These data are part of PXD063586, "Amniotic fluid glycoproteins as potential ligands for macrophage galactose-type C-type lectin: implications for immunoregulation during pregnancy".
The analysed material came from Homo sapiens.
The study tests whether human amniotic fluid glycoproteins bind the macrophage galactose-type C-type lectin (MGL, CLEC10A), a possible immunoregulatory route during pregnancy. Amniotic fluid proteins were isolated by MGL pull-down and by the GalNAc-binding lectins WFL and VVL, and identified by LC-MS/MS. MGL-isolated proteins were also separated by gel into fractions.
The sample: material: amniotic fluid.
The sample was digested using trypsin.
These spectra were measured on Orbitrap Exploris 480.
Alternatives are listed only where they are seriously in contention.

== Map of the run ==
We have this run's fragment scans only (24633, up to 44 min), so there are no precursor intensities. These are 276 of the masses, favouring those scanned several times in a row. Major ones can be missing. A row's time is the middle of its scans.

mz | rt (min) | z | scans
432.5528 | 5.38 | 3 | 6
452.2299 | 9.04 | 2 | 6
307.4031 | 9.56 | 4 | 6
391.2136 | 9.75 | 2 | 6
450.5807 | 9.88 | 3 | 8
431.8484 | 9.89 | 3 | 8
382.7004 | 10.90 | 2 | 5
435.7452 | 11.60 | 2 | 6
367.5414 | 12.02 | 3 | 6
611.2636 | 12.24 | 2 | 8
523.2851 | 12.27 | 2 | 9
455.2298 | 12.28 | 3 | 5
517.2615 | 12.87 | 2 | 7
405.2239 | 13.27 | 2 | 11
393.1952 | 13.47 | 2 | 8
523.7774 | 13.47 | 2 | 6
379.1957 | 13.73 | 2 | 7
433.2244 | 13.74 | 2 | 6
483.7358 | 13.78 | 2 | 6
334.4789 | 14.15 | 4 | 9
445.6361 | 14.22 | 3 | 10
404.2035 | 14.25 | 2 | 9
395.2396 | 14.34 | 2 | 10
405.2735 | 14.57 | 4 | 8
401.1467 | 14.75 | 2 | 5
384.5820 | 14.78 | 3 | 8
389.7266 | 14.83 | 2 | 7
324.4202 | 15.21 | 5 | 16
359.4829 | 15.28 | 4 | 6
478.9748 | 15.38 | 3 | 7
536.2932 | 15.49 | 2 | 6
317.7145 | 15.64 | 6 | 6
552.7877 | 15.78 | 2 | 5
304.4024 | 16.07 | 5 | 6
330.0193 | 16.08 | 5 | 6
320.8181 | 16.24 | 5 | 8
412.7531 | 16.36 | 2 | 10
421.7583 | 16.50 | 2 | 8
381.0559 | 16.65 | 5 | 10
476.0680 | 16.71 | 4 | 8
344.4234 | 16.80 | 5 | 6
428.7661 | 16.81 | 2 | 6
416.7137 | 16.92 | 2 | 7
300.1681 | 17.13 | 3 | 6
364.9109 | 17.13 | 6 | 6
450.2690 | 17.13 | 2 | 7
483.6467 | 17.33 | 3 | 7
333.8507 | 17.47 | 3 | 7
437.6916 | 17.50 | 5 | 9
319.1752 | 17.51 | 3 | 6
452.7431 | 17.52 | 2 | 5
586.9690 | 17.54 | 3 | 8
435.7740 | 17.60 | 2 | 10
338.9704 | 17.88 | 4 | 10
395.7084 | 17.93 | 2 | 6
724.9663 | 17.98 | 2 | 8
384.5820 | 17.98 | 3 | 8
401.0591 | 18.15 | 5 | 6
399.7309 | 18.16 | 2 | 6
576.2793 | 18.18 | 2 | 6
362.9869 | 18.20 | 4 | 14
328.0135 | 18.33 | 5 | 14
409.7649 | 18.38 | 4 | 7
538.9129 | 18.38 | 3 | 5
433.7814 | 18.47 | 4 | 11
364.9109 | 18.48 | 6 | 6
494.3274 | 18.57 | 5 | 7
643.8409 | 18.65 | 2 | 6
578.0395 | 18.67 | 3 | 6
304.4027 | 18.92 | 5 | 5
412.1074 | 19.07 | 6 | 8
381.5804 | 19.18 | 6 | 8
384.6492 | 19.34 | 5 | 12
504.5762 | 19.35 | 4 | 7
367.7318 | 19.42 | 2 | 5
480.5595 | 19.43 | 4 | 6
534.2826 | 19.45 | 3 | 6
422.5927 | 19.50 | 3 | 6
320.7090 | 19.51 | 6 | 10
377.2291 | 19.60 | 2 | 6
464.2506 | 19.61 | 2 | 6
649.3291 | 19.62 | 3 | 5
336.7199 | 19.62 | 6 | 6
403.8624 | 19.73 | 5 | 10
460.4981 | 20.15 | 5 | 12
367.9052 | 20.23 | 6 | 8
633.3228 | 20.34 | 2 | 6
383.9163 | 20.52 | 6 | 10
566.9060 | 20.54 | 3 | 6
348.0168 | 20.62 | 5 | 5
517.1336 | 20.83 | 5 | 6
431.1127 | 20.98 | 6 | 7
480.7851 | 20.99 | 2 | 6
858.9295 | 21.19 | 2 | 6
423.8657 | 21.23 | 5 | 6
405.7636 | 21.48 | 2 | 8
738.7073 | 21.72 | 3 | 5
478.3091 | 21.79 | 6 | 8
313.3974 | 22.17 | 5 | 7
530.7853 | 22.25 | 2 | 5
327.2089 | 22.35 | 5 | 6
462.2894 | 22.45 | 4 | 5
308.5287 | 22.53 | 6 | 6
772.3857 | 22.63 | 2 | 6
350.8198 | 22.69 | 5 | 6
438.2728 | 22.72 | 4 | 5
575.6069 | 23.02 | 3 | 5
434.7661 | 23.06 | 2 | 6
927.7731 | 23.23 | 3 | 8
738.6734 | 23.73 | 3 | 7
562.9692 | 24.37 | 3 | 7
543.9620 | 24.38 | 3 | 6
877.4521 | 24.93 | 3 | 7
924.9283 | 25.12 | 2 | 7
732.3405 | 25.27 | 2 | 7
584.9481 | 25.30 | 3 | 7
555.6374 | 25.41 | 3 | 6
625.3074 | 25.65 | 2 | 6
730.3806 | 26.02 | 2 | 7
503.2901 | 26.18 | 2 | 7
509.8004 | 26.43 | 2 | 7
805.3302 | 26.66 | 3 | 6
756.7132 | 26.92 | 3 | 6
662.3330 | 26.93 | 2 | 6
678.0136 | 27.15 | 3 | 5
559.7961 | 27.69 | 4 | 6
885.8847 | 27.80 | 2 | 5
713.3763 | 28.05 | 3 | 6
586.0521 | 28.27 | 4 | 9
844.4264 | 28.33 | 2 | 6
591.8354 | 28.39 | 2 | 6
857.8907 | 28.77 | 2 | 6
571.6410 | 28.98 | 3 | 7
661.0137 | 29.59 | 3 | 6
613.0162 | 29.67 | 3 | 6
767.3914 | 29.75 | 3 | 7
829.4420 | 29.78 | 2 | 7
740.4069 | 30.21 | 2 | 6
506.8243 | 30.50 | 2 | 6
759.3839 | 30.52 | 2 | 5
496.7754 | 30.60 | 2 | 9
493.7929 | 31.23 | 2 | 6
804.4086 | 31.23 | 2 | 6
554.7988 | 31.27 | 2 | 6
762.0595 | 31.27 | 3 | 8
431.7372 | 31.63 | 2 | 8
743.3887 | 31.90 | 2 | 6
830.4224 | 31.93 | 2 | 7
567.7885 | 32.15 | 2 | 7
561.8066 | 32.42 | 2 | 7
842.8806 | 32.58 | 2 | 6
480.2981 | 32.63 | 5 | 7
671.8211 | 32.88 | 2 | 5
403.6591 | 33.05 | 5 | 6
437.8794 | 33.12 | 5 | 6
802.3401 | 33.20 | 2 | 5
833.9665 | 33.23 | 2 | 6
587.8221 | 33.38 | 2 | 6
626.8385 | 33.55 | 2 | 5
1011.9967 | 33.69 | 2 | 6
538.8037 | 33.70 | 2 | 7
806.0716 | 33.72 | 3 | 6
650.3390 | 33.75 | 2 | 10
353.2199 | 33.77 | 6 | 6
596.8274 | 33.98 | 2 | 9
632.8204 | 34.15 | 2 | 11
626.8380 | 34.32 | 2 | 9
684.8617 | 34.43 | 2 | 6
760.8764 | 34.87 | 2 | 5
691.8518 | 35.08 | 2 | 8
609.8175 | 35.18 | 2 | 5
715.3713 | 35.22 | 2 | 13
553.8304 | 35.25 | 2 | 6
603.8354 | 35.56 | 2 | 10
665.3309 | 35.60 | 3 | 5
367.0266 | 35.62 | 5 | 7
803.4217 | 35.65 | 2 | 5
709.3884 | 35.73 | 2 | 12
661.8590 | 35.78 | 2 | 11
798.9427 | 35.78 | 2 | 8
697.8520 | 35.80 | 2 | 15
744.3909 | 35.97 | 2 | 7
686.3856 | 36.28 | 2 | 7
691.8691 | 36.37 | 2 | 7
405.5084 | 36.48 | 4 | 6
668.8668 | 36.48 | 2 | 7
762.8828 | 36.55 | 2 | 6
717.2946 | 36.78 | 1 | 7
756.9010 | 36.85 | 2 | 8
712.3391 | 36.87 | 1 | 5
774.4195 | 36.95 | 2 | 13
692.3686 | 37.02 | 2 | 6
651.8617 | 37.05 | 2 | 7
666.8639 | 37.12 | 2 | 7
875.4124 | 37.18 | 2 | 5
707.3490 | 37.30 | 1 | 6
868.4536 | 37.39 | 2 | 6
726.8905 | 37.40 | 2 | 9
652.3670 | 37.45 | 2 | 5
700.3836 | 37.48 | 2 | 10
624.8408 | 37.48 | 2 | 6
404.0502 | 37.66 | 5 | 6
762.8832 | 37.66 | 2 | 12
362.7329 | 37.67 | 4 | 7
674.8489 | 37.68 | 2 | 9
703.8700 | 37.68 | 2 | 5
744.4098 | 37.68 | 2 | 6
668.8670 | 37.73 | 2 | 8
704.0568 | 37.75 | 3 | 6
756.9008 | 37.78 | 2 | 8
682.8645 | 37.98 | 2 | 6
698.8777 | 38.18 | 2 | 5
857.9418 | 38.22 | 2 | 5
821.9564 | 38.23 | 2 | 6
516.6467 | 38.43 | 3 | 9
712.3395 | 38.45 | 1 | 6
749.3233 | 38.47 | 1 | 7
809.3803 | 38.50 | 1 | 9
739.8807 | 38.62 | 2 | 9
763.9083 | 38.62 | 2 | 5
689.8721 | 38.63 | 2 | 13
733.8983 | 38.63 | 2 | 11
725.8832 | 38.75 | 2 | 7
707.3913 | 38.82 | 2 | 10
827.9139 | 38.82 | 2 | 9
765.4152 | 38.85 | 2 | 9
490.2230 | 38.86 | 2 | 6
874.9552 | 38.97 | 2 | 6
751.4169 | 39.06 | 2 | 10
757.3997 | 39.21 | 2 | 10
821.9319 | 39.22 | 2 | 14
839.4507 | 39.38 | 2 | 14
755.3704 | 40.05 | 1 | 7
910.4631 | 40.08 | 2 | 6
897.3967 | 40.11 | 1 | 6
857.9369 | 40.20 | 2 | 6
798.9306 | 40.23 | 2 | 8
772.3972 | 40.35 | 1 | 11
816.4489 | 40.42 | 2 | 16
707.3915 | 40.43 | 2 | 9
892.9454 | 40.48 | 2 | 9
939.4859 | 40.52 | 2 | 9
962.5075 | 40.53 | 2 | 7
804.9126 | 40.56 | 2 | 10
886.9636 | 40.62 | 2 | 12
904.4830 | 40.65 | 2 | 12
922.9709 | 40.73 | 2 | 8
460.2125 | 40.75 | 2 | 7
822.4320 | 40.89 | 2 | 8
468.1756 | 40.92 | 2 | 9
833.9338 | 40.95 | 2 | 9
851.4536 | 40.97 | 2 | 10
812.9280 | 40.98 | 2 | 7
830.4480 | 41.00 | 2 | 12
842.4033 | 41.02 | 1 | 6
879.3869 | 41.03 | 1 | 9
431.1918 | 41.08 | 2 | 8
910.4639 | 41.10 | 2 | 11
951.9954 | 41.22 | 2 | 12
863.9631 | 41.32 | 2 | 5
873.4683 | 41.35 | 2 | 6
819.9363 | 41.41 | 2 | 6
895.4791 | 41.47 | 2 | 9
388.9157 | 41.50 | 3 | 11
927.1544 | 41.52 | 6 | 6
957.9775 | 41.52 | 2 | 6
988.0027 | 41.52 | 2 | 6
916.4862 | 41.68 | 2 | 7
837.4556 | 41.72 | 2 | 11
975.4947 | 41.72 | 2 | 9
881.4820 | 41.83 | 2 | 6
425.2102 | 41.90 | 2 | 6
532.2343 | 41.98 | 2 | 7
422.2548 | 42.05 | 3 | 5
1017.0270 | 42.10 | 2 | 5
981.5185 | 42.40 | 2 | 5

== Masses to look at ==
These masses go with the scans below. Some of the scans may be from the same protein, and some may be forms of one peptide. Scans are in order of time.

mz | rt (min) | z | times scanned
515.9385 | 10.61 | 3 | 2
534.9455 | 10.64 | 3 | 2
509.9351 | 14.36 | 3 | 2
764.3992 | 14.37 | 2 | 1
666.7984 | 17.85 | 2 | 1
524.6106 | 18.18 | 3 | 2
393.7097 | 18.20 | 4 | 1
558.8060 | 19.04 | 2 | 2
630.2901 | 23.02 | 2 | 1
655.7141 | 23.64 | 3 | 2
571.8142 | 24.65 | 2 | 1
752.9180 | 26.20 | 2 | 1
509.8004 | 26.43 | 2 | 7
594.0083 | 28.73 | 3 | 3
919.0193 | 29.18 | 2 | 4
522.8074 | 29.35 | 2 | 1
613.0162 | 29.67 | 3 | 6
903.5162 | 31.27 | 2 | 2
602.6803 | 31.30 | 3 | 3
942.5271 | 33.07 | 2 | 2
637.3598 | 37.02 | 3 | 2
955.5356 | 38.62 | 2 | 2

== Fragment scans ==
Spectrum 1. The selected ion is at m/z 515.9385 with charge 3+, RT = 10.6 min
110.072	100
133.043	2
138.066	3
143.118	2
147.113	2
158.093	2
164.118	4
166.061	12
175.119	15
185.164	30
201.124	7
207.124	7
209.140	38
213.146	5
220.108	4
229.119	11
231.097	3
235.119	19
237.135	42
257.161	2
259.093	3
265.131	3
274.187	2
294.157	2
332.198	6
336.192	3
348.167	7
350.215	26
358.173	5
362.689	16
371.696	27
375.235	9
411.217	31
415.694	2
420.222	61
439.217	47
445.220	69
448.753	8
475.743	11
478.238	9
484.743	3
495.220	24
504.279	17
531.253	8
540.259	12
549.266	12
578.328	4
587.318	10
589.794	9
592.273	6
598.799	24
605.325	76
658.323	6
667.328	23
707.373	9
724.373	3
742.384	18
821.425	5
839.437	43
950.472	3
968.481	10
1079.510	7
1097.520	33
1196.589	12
Peptide matches:
1) LVHVEEPHTETVR [99%]
Peak annotations:
110.072	H immonium
158.093	y1-NH3
175.119	y1
185.164	a2
201.124	int(TV)
207.124	int(PH-CO)
209.140	int(VH-CO)
229.119	int(VE)
231.097	int(TE)
235.119	int(PH)
237.135	int(VH)
257.161	y2-NH3
259.093	int(EE)
274.187	y2
350.215	b3
362.689	y6-H2O++
371.696	y6++
375.235	y3
411.217	y7-H2O++
420.222	y7++
445.220	y11+++
475.743	y8-H2O++
484.743	y8++
495.220	int(HVEE)
504.279	y4
540.259	y9-H2O++
549.266	y9++
578.328	b5
587.318	y5-H2O
589.794	y10-H2O++
598.799	y10++
605.325	y5
658.323	y11-H2O++
667.328	y11++
707.373	b6
724.373	y6-H2O
742.384	y6
821.425	y7-H2O
839.437	y7
950.472	y8-H2O
968.481	y8
1079.510	y9-H2O
1097.520	y9
1196.589	y10

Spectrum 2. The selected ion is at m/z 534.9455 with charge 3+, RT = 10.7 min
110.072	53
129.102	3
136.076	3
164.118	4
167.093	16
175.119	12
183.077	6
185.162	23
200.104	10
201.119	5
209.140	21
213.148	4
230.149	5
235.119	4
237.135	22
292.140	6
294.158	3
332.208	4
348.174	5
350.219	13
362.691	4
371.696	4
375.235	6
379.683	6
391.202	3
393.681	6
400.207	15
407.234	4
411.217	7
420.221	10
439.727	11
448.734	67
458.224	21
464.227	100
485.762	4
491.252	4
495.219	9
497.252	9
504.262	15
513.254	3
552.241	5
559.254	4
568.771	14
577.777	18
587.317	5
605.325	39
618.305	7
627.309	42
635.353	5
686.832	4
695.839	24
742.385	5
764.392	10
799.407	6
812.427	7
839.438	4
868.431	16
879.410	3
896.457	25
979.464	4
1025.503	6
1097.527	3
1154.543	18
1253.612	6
Peptide matches:
1) LVHVEEPH[Carbamidomethyl]TETVR [40%]
2) LVHVEE[Carbamidomethyl]PHTETVR [30%]
3) something unlisted [30%]
The peaks do not settle the modification site.
Peak annotations for the first candidate:
110.072	H immonium
175.119	y1
185.162	a2
209.140	int(VH-CO)
237.135	int(VH)
292.140	int(PH[Carbamidomethyl])
294.158	y5-H2O++
332.208	b3-H2O
350.219	b3
375.235	y3
391.202	y6-H2O++
400.207	y6++
439.727	y7-H2O++
448.734	y7++
464.227	y11+++
495.219	int(HVEE)
497.252	y12+++
513.254	y8++
568.771	y9-H2O++
577.777	y9++
587.317	y5-H2O
605.325	y5
618.305	y10-H2O++
627.309	y10++
686.832	y11-H2O++
695.839	y11++
799.407	y6
896.457	y7
1025.503	y8
1154.543	y9
1253.612	y10

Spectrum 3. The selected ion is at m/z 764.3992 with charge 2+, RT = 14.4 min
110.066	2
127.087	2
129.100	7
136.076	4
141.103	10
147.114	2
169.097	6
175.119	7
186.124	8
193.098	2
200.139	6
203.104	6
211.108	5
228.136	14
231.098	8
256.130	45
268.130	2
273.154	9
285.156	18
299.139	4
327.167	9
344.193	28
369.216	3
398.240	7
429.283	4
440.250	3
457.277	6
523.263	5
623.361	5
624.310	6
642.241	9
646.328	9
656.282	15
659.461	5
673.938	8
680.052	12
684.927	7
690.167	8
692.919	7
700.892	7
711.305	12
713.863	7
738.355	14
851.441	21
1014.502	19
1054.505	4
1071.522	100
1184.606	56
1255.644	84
Peptide matches:
1) SK[Carbamidomethyl]AIGYLNTGYQR [45%]
2) [Carbamidomethyl]-SKAIGYLNTGYQR [30%]
3) something unlisted [25%]
The peaks do not settle the modification site.
Peak annotations for the first candidate:
136.076	Y immonium
175.119	y1
200.139	int(LN-CO)
228.136	int(LN)
256.130	b2-NH3
273.154	b2
327.167	b3-NH3
344.193	b3
429.283	a4
440.250	b4-NH3
457.277	b4
523.263	y4
624.310	y5
738.355	y6
851.441	y7
1014.502	y8
1054.505	y9-NH3
1071.522	y9
1184.606	y10
1255.644	y11

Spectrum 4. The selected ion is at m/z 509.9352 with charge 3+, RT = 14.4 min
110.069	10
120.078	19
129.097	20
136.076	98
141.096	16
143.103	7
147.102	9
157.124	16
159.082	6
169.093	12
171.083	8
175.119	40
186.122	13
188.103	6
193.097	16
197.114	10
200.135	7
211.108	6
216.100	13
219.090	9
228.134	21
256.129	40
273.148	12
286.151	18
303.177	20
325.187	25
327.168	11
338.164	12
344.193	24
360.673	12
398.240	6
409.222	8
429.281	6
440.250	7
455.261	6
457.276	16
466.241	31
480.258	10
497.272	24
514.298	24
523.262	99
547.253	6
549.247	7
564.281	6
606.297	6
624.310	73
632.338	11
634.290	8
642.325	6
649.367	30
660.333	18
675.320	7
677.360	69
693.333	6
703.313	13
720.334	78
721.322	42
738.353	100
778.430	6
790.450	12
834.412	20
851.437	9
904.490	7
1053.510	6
Peptide matches:
1) [Carbamidomethyl]-SKAIGYLNTGYQR [60%]
2) SK[Carbamidomethyl]AIGYLNTGYQR [10%]
3) something unlisted [30%]
The peaks do not settle the modification site.
Peak annotations for the first candidate:
136.076	Y immonium
175.119	y1
228.134	int(LN)
256.129	b2-NH3
286.151	y2-NH3
303.177	y2
327.168	b3-NH3
344.193	b3
360.673	y6-H2O++
429.281	a4
440.250	b4-NH3
457.276	b4
466.241	y3
497.272	b5-NH3
514.298	b5
523.262	y4
606.297	y5-H2O
624.310	y5
649.367	a6
660.333	b6-NH3
677.360	b6
721.322	y6-NH3
738.353	y6
790.450	b7
834.412	y7-NH3
851.437	y7
904.490	b8
1053.510	y9-H2O

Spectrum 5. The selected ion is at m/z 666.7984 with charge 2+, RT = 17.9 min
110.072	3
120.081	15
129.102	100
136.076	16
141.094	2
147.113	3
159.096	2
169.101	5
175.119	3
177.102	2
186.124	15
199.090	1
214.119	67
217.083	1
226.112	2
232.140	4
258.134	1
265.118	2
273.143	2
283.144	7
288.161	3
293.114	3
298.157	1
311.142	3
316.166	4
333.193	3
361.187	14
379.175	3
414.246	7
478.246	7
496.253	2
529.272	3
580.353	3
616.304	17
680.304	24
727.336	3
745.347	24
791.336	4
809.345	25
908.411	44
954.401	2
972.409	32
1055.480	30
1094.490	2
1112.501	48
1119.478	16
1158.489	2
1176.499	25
Peptide matches:
1) [Carbamidomethyl]-VGFYESDVM[Oxidation]GR [85%]
2) something unlisted [15%]
Peak annotations:
120.081	F immonium
129.102	a1
136.076	Y immonium
175.119	y1
186.124	a2
214.119	b2
217.083	int(ES)
232.140	y2
265.118	int(YE-CO)
293.114	int(YE)
333.193	a3
361.187	b3
379.175	y3
414.246	y4-CH4SO
478.246	y4
529.272	y5-CH4SO
616.304	y6-CH4SO
680.304	y6
745.347	y7-CH4SO
791.336	y7-H2O
809.345	y7
908.411	y8-CH4SO
954.401	y8-H2O
972.409	y8
1055.480	y9-CH4SO
1112.501	y10-CH4SO
1119.478	y9
1176.499	y10

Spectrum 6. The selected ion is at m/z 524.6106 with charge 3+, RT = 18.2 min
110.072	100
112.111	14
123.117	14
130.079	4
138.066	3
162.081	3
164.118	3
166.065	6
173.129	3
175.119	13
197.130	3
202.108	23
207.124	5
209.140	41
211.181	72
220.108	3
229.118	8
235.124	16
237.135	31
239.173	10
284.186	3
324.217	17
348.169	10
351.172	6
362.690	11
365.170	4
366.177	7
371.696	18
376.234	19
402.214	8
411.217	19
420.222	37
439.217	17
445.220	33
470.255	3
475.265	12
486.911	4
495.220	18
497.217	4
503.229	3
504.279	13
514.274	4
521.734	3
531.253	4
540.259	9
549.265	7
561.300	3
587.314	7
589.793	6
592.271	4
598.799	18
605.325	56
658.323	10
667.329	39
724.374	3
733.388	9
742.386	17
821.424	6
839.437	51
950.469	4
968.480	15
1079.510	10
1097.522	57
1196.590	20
Relative to scan 1, the neutral mass is about 26.02 Da heavier. The peaks in common include that scan's y7++, y8, y9, y9++, y10, y10++, y11++ and y11+++. Moved by the same mass: that scan's b3 to 376.234, b6 to 733.388.
Peptide matches:
1) [Delta:H(2)C(2)]-LVHVEEPHTETVR [85%]
2) something unlisted [15%]
Peak annotations:
110.072	H immonium
112.111	a1
175.119	y1
209.140	int(VH-CO)
211.181	a2
229.118	int(VE)
237.135	int(VH)
239.173	b2
348.169	int(HVE-H2O)
362.690	y6-H2O++
366.177	int(HVE)
371.696	y6++
376.234	b3
411.217	y7-H2O++
420.222	y7++
445.220	y11+++
495.220	int(HVEE)
504.279	y4
540.259	y9-H2O++
549.265	y9++
587.314	y5-H2O
589.793	y10-H2O++
598.799	y10++
605.325	y5
658.323	y11-H2O++
667.329	y11++
724.374	y6-H2O
733.388	b6
742.386	y6
821.424	y7-H2O
839.437	y7
950.469	y8-H2O
968.480	y8
1079.510	y9-H2O
1097.522	y9
1196.590	y10

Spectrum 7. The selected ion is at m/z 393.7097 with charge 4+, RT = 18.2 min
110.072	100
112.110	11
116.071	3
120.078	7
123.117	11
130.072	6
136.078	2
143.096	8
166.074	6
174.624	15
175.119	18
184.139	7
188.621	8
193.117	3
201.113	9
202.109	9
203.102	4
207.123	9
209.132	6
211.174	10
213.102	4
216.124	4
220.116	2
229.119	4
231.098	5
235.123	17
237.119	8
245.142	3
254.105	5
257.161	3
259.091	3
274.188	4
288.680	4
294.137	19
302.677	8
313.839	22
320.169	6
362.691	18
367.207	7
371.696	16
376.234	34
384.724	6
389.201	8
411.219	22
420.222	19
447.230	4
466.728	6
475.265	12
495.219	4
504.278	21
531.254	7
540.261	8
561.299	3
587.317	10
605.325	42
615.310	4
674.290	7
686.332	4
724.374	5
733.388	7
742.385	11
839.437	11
The same neutral mass as scan 6, in a different charge state and at about the same time. Recurring here: scan 6's b6, y1, y4, y5, y6, y6++, y7 and y7++.
Peptide matches:
1) [Delta:H(2)C(2)]-LVHVEEPHTETVR [85%]
2) something unlisted [15%]
Peak annotations:
110.072	H immonium
112.110	a1
175.119	y1
188.621	b3++
203.102	int(TE-CO)
229.119	int(VE)
231.098	int(TE)
257.161	y2-NH3
259.091	int(EE)
274.188	y2
302.677	b5++
362.691	y6-H2O++
371.696	y6++
376.234	b3
411.219	y7-H2O++
420.222	y7++
495.219	int(HVEE)
504.278	y4
540.261	y9-H2O++
587.317	y5-H2O
605.325	y5
724.374	y6-H2O
733.388	b6
742.385	y6
839.437	y7

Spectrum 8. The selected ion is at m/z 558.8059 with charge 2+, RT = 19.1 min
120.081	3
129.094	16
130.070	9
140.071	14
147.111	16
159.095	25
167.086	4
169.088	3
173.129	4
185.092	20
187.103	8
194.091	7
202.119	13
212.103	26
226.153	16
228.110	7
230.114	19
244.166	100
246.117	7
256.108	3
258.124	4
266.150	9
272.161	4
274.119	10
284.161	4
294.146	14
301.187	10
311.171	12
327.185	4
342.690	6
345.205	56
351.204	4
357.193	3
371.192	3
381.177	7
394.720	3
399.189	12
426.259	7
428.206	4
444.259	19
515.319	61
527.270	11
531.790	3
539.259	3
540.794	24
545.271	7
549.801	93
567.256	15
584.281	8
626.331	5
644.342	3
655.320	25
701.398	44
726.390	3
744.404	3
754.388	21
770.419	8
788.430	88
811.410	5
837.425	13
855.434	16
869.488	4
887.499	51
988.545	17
Peptide matches:
1) QTVSWAVTPK [99%]
Peak annotations:
147.111	y1
202.119	a2
212.103	b2-H2O
230.114	b2
244.166	y2
256.108	int(SW-H2O)
258.124	int(WA)
272.161	int(AVT)
274.119	int(SW)
301.187	a3
311.171	b3-H2O
342.690	y6-NH3++
351.204	y6++
357.193	int(WAV)
394.720	y7++
399.189	b4-NH3
444.259	y8++
515.319	y5
549.801	precursor-H2O++
584.281	b5-H2O
655.320	b6-H2O
701.398	y6
754.388	b7-H2O
770.419	y7-H2O
788.430	y7
855.434	b8-H2O
869.488	y8-H2O
887.499	y8
988.545	y9

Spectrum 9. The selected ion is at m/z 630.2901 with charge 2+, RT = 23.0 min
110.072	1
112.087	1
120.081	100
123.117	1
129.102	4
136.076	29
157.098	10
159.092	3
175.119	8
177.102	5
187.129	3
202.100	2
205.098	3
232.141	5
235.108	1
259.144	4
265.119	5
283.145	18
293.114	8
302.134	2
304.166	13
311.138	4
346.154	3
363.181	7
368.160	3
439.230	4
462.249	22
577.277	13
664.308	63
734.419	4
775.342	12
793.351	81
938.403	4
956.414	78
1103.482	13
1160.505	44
Compared with scan 5, the neutral mass is about 73.02 Da lighter. Shared peaks include that scan's y1 and y2. Moved by the same mass: scan 5's y10 to 1103.482 (y9 here).
Peptide matches:
1) VGFYESDVMGR [99%]
Peak annotations:
112.087	R-NH3 immonium
120.081	F immonium
129.102	a2
136.076	Y immonium
157.098	b2
175.119	y1
177.102	int(GF-CO)
205.098	int(GF)
232.141	y2
265.119	int(YE-CO)
283.145	int(FY-CO)
293.114	int(YE)
302.134	int(SDV)
304.166	b3
311.138	int(FY)
346.154	y3-NH3
363.181	y3
368.160	int(GFY)
462.249	y4
577.277	y5
664.308	y6
775.342	y7-H2O
793.351	y7
938.403	y8-H2O
956.414	y8
1103.482	y9
1160.505	y10

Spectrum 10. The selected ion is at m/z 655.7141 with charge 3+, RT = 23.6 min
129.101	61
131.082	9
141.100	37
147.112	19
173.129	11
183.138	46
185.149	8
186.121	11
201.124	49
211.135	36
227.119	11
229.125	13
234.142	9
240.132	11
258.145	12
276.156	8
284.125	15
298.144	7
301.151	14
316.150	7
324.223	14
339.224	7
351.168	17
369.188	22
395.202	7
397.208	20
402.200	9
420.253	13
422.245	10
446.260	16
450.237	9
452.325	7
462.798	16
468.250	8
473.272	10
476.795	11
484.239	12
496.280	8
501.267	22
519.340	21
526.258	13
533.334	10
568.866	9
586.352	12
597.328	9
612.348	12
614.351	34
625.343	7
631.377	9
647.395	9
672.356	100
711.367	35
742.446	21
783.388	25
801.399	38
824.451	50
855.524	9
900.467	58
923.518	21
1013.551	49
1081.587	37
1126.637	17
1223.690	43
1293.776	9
Peptide matches:
1) [Carbamidomethyl]-KDTVIKPLLVEPEGLEK [55%]
2) K[Carbamidomethyl]DTVIKPLLVEPEGLEK [15%]
3) KD[Carbamidomethyl]TVIKPLLVEPEGLEK [5%]
4) something unlisted [25%]
The peaks do not settle the modification site.
Peak annotations for the first candidate:
129.101	y1-H2O
147.112	y1
173.129	int(TV-CO)
186.121	b1
201.124	int(TV)
258.145	y2-H2O
276.156	y2
284.125	b2-NH3
301.151	b2
316.150	int(DTV)
397.208	int(PEGL)
402.200	b3
420.253	b7++
446.260	y4
452.325	int(IKPL)
473.272	a4
476.795	b8++
484.239	b4-NH3
501.267	b4
533.334	b9++
586.352	a5
597.328	b5-NH3
612.348	y11++
614.351	b5
647.395	b11++
672.356	y6
742.446	b6
783.388	y7-H2O
801.399	y7
900.467	y8
1013.551	y9
1126.637	y10
1223.690	y11
1293.776	b11

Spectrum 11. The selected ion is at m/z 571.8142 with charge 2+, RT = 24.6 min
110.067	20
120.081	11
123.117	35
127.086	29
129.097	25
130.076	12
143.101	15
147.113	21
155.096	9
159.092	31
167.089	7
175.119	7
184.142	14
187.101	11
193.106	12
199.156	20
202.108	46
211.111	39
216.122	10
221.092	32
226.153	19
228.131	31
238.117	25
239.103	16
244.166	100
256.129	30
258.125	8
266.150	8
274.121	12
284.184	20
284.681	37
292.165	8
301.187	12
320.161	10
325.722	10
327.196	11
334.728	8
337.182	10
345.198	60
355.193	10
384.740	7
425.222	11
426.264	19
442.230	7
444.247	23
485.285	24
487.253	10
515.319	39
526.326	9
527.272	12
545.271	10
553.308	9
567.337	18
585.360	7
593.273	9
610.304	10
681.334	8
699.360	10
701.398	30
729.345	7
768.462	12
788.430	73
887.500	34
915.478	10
Relative to scan 8, this peptide measures about 26.02 Da heavier. The peaks in common include that scan's y1, y2, y5, y6, y7 and y8. Shifted by that mass: scan 8's b2 to 256.129.
Peptide matches:
1) [Delta:H(2)C(2)]-QTVSWAVTPK [85%]
2) something unlisted [15%]
Peak annotations:
127.086	a1
147.113	y1
159.092	W immonium
226.153	y2-H2O
228.131	a2
238.117	b2-H2O
239.103	b2-NH3
244.166	y2
256.129	b2
258.125	int(WA)
274.121	int(SW)
442.230	b4
515.319	y5
610.304	b5-H2O
681.334	b6-H2O
701.398	y6
788.430	y7
887.500	y8

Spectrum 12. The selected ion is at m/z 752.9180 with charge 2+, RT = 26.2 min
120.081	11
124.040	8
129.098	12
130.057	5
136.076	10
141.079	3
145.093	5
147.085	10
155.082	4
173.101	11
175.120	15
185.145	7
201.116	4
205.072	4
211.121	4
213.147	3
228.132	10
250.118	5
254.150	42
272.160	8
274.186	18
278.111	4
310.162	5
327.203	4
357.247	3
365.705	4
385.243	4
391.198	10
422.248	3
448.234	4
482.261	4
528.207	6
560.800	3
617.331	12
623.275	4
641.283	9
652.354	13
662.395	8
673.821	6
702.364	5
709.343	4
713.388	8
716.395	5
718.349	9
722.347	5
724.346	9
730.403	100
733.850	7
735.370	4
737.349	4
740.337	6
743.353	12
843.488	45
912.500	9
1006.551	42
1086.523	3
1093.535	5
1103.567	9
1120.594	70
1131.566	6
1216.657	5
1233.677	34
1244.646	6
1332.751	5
Peptide matches:
1) ATVLNYLPK[Carbamidomethyl]C[Carbamidomethyl]IR [75%]
2) something unlisted [25%]
Peak annotations:
136.076	Y immonium
155.082	b2-H2O
175.120	y1
254.150	b3-H2O
272.160	b3
327.203	int(VLN)
357.247	a4
385.243	b4
391.198	int(LNY)
422.248	y6++
448.234	y3
482.261	b5-NH3
560.800	y8++
730.403	y5
843.488	y6
1006.551	y7
1103.567	y8-NH3
1120.594	y8
1216.657	y9-NH3
1233.677	y9
1332.751	y10

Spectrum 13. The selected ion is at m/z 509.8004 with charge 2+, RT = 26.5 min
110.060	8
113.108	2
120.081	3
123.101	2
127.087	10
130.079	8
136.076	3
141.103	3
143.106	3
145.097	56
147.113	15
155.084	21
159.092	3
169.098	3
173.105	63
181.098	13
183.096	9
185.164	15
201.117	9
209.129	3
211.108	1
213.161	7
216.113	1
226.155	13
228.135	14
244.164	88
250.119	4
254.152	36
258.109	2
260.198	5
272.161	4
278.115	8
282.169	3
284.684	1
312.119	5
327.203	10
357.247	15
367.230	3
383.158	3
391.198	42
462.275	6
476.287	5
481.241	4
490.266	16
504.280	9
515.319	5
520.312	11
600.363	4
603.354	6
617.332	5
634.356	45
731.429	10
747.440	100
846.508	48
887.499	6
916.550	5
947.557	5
Peptide matches:
1) ATVLNYLPK [99%]
Peak annotations:
136.076	Y immonium
145.097	a2
147.113	y1
155.084	b2-H2O
185.164	int(VL-CO)
213.161	int(VL)
226.155	y2-H2O
228.135	int(LN)
244.164	y2
250.119	int(NY-CO)
254.152	b3-H2O
272.161	b3
278.115	int(NY)
327.203	int(VLN)
357.247	y3
367.230	b4-H2O
391.198	int(LNY)
490.266	int(VLNY)
504.280	int(LNYL)
520.312	y4
617.332	y5-NH3
634.356	y5
747.440	y6
846.508	y7
947.557	y8

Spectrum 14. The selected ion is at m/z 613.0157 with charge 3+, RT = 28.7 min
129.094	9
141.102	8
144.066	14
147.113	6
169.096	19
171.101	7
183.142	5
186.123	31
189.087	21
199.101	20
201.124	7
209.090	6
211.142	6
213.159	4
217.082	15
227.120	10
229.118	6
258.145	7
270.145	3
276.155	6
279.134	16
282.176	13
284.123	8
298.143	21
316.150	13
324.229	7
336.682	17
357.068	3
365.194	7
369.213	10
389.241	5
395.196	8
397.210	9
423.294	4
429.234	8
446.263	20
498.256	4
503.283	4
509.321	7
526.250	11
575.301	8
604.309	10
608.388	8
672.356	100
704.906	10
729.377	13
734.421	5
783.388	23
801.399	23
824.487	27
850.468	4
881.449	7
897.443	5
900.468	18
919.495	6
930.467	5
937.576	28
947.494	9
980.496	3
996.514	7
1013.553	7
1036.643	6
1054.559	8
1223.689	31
Peptide matches:
1) DTVIK[Carbamidomethyl]PLLVEPEGLEK [90%]
Peak annotations:
147.113	y1
189.087	a2
201.124	int(TV)
211.142	int(PL)
213.159	int(VI)
217.082	b2
229.118	int(VE)
258.145	y2-H2O
276.155	y2
284.123	int(PEG)
298.143	b3-H2O
316.150	b3
324.229	int(PLL)
336.682	y6++
389.241	y3
397.210	int(PEGL)
423.294	int(PLLV)
429.234	b4
446.263	y4
526.250	int(PEGLE)
575.301	y5
672.356	y6
704.906	y12++
783.388	y7-H2O
801.399	y7
824.487	b7
900.468	y8
937.576	b8
1013.553	y9
1036.643	b9
1223.689	y11

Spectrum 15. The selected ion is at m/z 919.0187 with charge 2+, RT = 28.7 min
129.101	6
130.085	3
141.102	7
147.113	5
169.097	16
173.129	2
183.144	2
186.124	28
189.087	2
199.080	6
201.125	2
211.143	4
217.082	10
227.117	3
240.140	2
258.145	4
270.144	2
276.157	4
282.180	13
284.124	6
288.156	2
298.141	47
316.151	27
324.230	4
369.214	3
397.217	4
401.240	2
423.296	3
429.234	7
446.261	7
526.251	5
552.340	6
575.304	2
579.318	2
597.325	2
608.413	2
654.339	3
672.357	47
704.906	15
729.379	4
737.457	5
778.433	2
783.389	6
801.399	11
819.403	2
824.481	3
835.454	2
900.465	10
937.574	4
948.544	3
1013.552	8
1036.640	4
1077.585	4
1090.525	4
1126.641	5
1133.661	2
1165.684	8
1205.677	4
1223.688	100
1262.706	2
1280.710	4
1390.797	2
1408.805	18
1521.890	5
Same neutral mass as scan 14, at another charge and at about the same time. Shared peaks include that scan's y4, y5, y6, y7, y8, y9, y11 and y12++.
Peptide matches:
1) DTVIK[Carbamidomethyl]PLLVEPEGLEK [75%]
2) something unlisted [25%]
Peak annotations:
130.085	y1-NH3
147.113	y1
173.129	int(TV-CO)
189.087	a2
201.125	int(TV)
211.143	int(PL)
217.082	b2
258.145	y2-H2O
276.157	y2
284.124	int(PEG)
288.156	a3
298.141	b3-H2O
316.151	b3
324.230	int(PLL)
401.240	a4
423.296	int(PLLV)
429.234	b4
446.261	y4
526.251	int(PEGLE)
552.340	int(PLLVE)
575.304	y5
597.325	b5-NH3
672.357	y6
704.906	y12++
783.389	y7-H2O
801.399	y7
824.481	b7
900.465	y8
937.574	b8
1013.552	y9
1036.640	b9
1126.641	y10
1165.684	b10
1205.677	y11-H2O
1223.688	y11
1390.797	y12-H2O
1408.805	y12
1521.890	y13

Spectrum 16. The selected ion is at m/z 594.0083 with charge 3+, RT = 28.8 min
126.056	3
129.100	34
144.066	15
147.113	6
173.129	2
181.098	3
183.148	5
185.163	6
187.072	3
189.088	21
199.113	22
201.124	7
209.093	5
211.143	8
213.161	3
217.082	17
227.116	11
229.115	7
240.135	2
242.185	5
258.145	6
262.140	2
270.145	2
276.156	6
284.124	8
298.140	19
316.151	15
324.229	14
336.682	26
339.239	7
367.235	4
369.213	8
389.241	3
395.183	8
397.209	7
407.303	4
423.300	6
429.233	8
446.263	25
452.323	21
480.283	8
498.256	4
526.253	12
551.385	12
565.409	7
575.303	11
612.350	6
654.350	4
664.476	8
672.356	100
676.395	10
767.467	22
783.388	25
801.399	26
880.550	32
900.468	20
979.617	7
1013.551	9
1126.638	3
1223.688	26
Relative to scan 14, this peptide measures about 57.02 Da lighter. Recurring here: scan 14's y4, y5, y6, y6++, y7, y8, y9 and y11. Shifted by that mass, divided by the ion's charge: scan 14's b7 to 767.467, b8 to 880.550, b9 to 979.617, y12++ to 676.395.
Peptide matches:
1) DTVIKPLLVEPEGLEK [99%]
Peak annotations:
147.113	y1
173.129	int(TV-CO)
183.148	int(PL-CO)
185.163	int(VI-CO)
187.072	int(EG)
189.088	a2
201.124	int(TV)
211.143	int(PL)
213.161	int(VI)
217.082	b2
242.185	int(IK)
258.145	y2-H2O
276.156	y2
284.124	int(PEG)
298.140	b3-H2O
316.151	b3
324.229	int(PLL)
336.682	y6++
339.239	int(IKP)
389.241	y3
397.209	int(PEGL)
423.300	int(PLLV)
429.233	b4
446.263	y4
452.323	int(IKPL)
526.253	int(PEGLE)
575.303	y5
612.350	y11++
654.350	y6-H2O
672.356	y6
676.395	y12++
767.467	b7
783.388	y7-H2O
801.399	y7
880.550	b8
900.468	y8
979.617	b9
1013.551	y9
1126.638	y10
1223.688	y11

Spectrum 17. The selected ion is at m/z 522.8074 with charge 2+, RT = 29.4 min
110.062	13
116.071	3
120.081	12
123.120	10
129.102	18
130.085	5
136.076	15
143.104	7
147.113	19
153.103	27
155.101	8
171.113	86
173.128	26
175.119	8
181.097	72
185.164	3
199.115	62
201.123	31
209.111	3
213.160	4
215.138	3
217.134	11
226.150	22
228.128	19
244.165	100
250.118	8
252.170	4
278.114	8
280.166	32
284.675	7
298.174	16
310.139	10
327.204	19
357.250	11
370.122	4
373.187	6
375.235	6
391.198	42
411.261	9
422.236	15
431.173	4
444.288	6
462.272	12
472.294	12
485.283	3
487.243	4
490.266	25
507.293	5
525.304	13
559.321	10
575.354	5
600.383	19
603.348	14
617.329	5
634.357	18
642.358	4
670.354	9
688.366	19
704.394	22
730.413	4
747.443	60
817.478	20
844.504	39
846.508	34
Compared with scan 13, the neutral mass is about 26.01 Da heavier. The peaks in common include that scan's y1, y2, y3, y5, y6 and y7. Shifted by that mass: scan 13's b3 to 298.174.
Peptide matches:
1) [Delta:H(2)C(2)]-ATVLNYLPK [90%]
Peak annotations:
129.102	y1-H2O
130.085	y1-NH3
136.076	Y immonium
147.113	y1
171.113	a2
173.128	int(TV-CO)
181.097	b2-H2O
185.164	int(VL-CO)
201.123	int(TV)
213.160	int(VL)
244.165	y2
250.118	int(NY-CO)
278.114	int(NY)
280.166	b3-H2O
298.174	b3
327.204	int(VLN)
357.250	y3
391.198	int(LNY)
411.261	b4
490.266	int(VLNY)
507.293	b5-H2O
525.304	b5
617.329	y5-NH3
634.357	y5
670.354	b6-H2O
688.366	b6
730.413	y6-NH3
747.443	y6
846.508	y7

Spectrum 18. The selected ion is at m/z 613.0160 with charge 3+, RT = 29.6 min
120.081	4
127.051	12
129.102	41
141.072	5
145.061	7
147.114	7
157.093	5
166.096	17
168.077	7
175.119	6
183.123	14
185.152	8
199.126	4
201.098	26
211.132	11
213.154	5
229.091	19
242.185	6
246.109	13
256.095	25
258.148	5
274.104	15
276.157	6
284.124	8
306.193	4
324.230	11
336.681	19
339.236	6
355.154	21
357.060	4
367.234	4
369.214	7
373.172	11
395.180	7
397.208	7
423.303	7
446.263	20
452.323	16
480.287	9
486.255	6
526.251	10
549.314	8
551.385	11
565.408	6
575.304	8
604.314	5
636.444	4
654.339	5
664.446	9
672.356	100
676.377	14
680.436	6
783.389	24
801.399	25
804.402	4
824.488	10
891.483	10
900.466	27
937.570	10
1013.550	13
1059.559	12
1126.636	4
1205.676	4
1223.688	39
The same precursor as scan 14. A modification may sit on another residue here, which would move the fragments between the two sites. The peaks in common include that scan's y4, y5, y6, y6++, y7, y8, y9 and y11.
Peptide matches:
1) [Carbamidomethyl]-DTVIKPLLVEPEGLEK [70%]
2) something unlisted [30%]
Peak annotations:
129.102	y1-H2O
145.061	a1
147.114	y1
242.185	int(IK)
246.109	a2
256.095	b2-H2O
258.148	y2-H2O
274.104	b2
276.157	y2
284.124	int(PEG)
324.230	int(PLL)
336.681	y6++
339.236	int(IKP)
373.172	b3
397.208	int(PEGL)
446.263	y4
452.323	int(IKPL)
486.255	b4
526.251	int(PEGLE)
575.304	y5
654.339	y6-H2O
672.356	y6
783.389	y7-H2O
801.399	y7
824.488	b7
900.466	y8
937.570	b8
1013.550	y9
1126.636	y10
1205.676	y11-H2O
1223.688	y11

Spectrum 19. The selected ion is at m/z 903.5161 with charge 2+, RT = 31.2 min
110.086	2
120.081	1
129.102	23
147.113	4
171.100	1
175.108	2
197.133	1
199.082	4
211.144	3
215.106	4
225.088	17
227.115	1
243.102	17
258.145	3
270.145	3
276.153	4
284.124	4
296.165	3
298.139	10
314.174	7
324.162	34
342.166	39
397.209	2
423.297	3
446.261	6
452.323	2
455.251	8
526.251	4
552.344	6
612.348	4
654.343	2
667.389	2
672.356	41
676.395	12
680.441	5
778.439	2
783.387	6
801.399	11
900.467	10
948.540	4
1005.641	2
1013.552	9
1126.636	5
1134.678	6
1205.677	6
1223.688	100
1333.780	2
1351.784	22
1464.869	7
Against scan 16, the neutral mass is about 26.01 Da heavier. The peaks in common include that scan's y6, y7, y8, y9, y10, y11, y11++ and y12++. Moved by the same mass: scan 16's b3 to 342.166, b4 to 455.251, b9 to 1005.641.
Peptide matches:
1) [Delta:H(2)C(2)]-DTVIKPLLVEPEGLEK [85%]
2) something unlisted [15%]
Peak annotations:
129.102	y1-H2O
147.113	y1
211.144	int(PL)
225.088	b2-H2O
258.145	y2-H2O
276.153	y2
284.124	int(PEG)
314.174	a3
342.166	b3
397.209	int(PEGL)
423.297	int(PLLV)
446.261	y4
452.323	int(IKPL)
455.251	b4
526.251	int(PEGLE)
552.344	int(PLLVE)
612.348	y11++
654.343	y6-H2O
667.389	y12-H2O++
672.356	y6
676.395	y12++
783.387	y7-H2O
801.399	y7
900.467	y8
1005.641	b9
1013.552	y9
1126.636	y10
1134.678	b10
1205.677	y11-H2O
1223.688	y11
1333.780	y12-H2O
1351.784	y12
1464.869	y13

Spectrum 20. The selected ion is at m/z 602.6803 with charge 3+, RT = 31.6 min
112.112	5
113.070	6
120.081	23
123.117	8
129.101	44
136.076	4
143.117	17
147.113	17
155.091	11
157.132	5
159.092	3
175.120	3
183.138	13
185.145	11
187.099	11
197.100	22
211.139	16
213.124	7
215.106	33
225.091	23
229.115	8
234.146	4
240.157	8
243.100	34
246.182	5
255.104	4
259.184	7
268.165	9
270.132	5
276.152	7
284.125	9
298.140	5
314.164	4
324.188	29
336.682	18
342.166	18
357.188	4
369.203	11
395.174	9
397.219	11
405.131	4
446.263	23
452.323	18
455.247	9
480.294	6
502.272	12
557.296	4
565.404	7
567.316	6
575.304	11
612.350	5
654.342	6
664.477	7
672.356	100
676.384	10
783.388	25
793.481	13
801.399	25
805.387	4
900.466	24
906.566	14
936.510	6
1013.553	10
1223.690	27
Same neutral mass as scan 19, at another charge and at about the same time. Recurring here: scan 19's y2, y4, y6, y7, y8, y9, y11 and y11++.
Peptide matches:
1) [Delta:H(2)C(2)]-DTVIKPLLVEPEGLEK [90%]
Peak annotations:
129.101	y1-H2O
147.113	y1
243.100	b2
276.152	y2
284.125	int(PEG)
336.682	y6++
342.166	b3
446.263	y4
452.323	int(IKPL)
455.247	b4
557.296	y5-H2O
575.304	y5
612.350	y11++
654.342	y6-H2O
672.356	y6
783.388	y7-H2O
793.481	b7
801.399	y7
900.466	y8
906.566	b8
1013.553	y9
1223.690	y11

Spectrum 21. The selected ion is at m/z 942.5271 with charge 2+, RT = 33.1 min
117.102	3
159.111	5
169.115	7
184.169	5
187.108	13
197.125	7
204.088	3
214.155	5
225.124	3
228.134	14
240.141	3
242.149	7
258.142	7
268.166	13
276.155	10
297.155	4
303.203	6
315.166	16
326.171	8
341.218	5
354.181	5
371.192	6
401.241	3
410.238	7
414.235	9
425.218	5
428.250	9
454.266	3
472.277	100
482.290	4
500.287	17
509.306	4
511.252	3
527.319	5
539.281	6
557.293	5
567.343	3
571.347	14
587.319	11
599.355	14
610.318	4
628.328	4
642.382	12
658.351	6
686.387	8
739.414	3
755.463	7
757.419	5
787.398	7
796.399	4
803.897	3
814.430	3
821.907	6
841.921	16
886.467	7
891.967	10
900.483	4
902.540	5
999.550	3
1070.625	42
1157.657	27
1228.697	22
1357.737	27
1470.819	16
Peptide matches:
1) VSVQLEASPAFLAVPVEK [99%]
Peak annotations:
159.111	a2
187.108	b2
214.155	int(QL-CO)
228.134	int(VQ)
242.149	int(QL)
258.142	y2-H2O
268.166	b3-H2O
276.155	y2
297.155	int(SVQ-H2O)
315.166	int(SVQ)
326.171	int(PVE)
341.218	int(VQL)
371.192	int(QLE)
414.235	b4
428.250	int(SVQL)
454.266	y4-H2O
472.277	y4
500.287	int(PAFLA)
509.306	b5-H2O
527.319	b5
571.347	y5
599.355	int(PAFLAV)
642.382	y6
755.463	y7
814.430	b8
902.540	y8
1070.625	y10
1157.657	y11
1228.697	y12
1357.737	y13
1470.819	y14

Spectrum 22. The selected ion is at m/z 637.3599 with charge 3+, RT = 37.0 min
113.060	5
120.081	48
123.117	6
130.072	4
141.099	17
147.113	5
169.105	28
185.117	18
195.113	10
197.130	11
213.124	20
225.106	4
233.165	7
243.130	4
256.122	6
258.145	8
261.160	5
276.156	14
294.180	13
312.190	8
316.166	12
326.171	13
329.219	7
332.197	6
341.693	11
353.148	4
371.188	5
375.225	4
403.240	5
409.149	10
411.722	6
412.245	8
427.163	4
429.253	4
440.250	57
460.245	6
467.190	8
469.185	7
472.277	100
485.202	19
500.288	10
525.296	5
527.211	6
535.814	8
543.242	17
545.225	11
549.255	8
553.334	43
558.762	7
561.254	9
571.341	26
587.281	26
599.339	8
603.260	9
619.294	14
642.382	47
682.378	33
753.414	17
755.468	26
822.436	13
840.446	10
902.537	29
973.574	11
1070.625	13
Compared with scan 21, the neutral mass is about 26.02 Da heavier. Shared peaks include scan 21's y2, y4, y5, y6, y7, y8 and y10. Moved by the same mass: scan 21's b2 to 213.124, b4 to 440.250, b5 to 553.334, b8 to 840.446.
Peptide matches:
1) [Delta:H(2)C(2)]-VSVQLEASPAFLAVPVEK [90%]
Peak annotations:
120.081	F immonium
147.113	y1
195.113	b2-H2O
197.130	int(VP)
213.124	b2
233.165	int(FL-CO)
258.145	y2-H2O
261.160	int(FL)
276.156	y2
294.180	b3-H2O
312.190	b3
316.166	int(PAF)
326.171	int(PVE)
332.197	int(AFL)
375.225	y3
429.253	int(PAFL)
440.250	b4
472.277	y4
500.288	int(PAFLA)
535.814	y10++
553.334	b5
571.341	y5
642.382	y6
682.378	b6
753.414	b7
755.468	y7
822.436	b8-H2O
840.446	b8
902.537	y8
973.574	y9
1070.625	y10

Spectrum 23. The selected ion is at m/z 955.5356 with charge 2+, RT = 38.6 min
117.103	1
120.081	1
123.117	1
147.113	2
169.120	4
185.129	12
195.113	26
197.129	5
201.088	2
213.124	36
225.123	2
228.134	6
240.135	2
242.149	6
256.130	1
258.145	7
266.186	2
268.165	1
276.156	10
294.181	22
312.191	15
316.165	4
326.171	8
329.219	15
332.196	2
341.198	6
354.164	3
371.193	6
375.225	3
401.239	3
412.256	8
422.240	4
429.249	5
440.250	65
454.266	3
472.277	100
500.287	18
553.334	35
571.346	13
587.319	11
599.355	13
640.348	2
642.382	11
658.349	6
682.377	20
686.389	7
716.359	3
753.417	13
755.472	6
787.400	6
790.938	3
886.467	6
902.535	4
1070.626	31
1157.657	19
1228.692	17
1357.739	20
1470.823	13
The same neutral mass as scan 22, in a different charge state, but 2 min later. Shared peaks include that scan's y2, y3, y4, y5, y6, y7, y8 and y10.
Peptide matches:
1) [Delta:H(2)C(2)]-VSVQLEASPAFLAVPVEK [90%]
Peak annotations:
120.081	F immonium
147.113	y1
185.129	a2
195.113	b2-H2O
197.129	int(VP)
201.088	int(EA)
213.124	b2
228.134	int(VQ)
242.149	int(QL)
256.130	int(ASP)
258.145	y2-H2O
268.165	int(AVP)
276.156	y2
294.181	b3-H2O
312.191	b3
316.165	int(PAF)
326.171	int(PVE)
332.196	int(AFL)
371.193	int(QLE)
375.225	y3
412.256	a4
422.240	b4-H2O
429.249	int(PAFL)
440.250	b4
454.266	y4-H2O
472.277	y4
500.287	int(PAFLA)
553.334	b5
571.346	y5
599.355	int(PAFLAV)
642.382	y6
682.377	b6
753.417	b7
755.472	y7
790.938	y15-H2O++
902.535	y8
1070.626	y10
1157.657	y11
1228.692	y12
1357.739	y13
1470.823	y14

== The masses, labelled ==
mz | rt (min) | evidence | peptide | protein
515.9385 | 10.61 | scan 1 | LVHVEEPHTETVR | A2M
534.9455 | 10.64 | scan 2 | LVHVEEPH[Carbamidomethyl]TETVR (only a guess) | A2M, if the peptide is right
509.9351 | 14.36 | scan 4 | [Carbamidomethyl]-SKAIGYLNTGYQR (uncertain) | A2M, if the peptide is right
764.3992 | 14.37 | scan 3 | SK[Carbamidomethyl]AIGYLNTGYQR (only a guess) | A2M, if the peptide is right
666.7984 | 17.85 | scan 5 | [Carbamidomethyl]-VGFYESDVM[Oxidation]GR | A2M
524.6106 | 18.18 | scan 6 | [Delta:H(2)C(2)]-LVHVEEPHTETVR | A2M
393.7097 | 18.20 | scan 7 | [Delta:H(2)C(2)]-LVHVEEPHTETVR | A2M
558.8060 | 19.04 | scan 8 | QTVSWAVTPK | A2M
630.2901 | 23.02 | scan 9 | VGFYESDVMGR | A2M
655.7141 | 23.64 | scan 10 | [Carbamidomethyl]-KDTVIKPLLVEPEGLEK (uncertain) | A2M, if the peptide is right
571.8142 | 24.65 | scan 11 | [Delta:H(2)C(2)]-QTVSWAVTPK | A2M
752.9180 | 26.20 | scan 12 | ATVLNYLPK[Carbamidomethyl]C[Carbamidomethyl]IR (uncertain) | A2M (or a close relative), if the peptide is right
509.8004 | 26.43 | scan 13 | ATVLNYLPK | A2M (or a close relative)
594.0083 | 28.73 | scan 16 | DTVIKPLLVEPEGLEK | A2M
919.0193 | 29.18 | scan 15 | DTVIK[Carbamidomethyl]PLLVEPEGLEK (uncertain) | A2M, if the peptide is right
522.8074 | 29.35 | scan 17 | [Delta:H(2)C(2)]-ATVLNYLPK | A2M (or a close relative)
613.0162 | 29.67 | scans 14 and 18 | DTVIK[Carbamidomethyl]PLLVEPEGLEK | A2M
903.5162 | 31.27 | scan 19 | [Delta:H(2)C(2)]-DTVIKPLLVEPEGLEK | A2M
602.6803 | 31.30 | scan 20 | [Delta:H(2)C(2)]-DTVIKPLLVEPEGLEK | A2M
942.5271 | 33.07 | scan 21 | VSVQLEASPAFLAVPVEK | A2M
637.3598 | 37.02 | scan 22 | [Delta:H(2)C(2)]-VSVQLEASPAFLAVPVEK | A2M
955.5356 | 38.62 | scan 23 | [Delta:H(2)C(2)]-VSVQLEASPAFLAVPVEK | A2M

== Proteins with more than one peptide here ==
- Scans 1, 5, 6, 7, 8, 9, 11, 13, 14, 16, 17, 19, 20, 21, 22 and 23: 6 peptides of Alpha-2-macroglobulin (A2M, P01023). These scans cover residues 705-715, 720-732, 812-820, 824-841, 854-863 and 897-912 of its 1474 residues. 1 of the peptides could also come from a close relative. Scans 2, 3, 4, 10, 12, 15 and 18 may belong here too.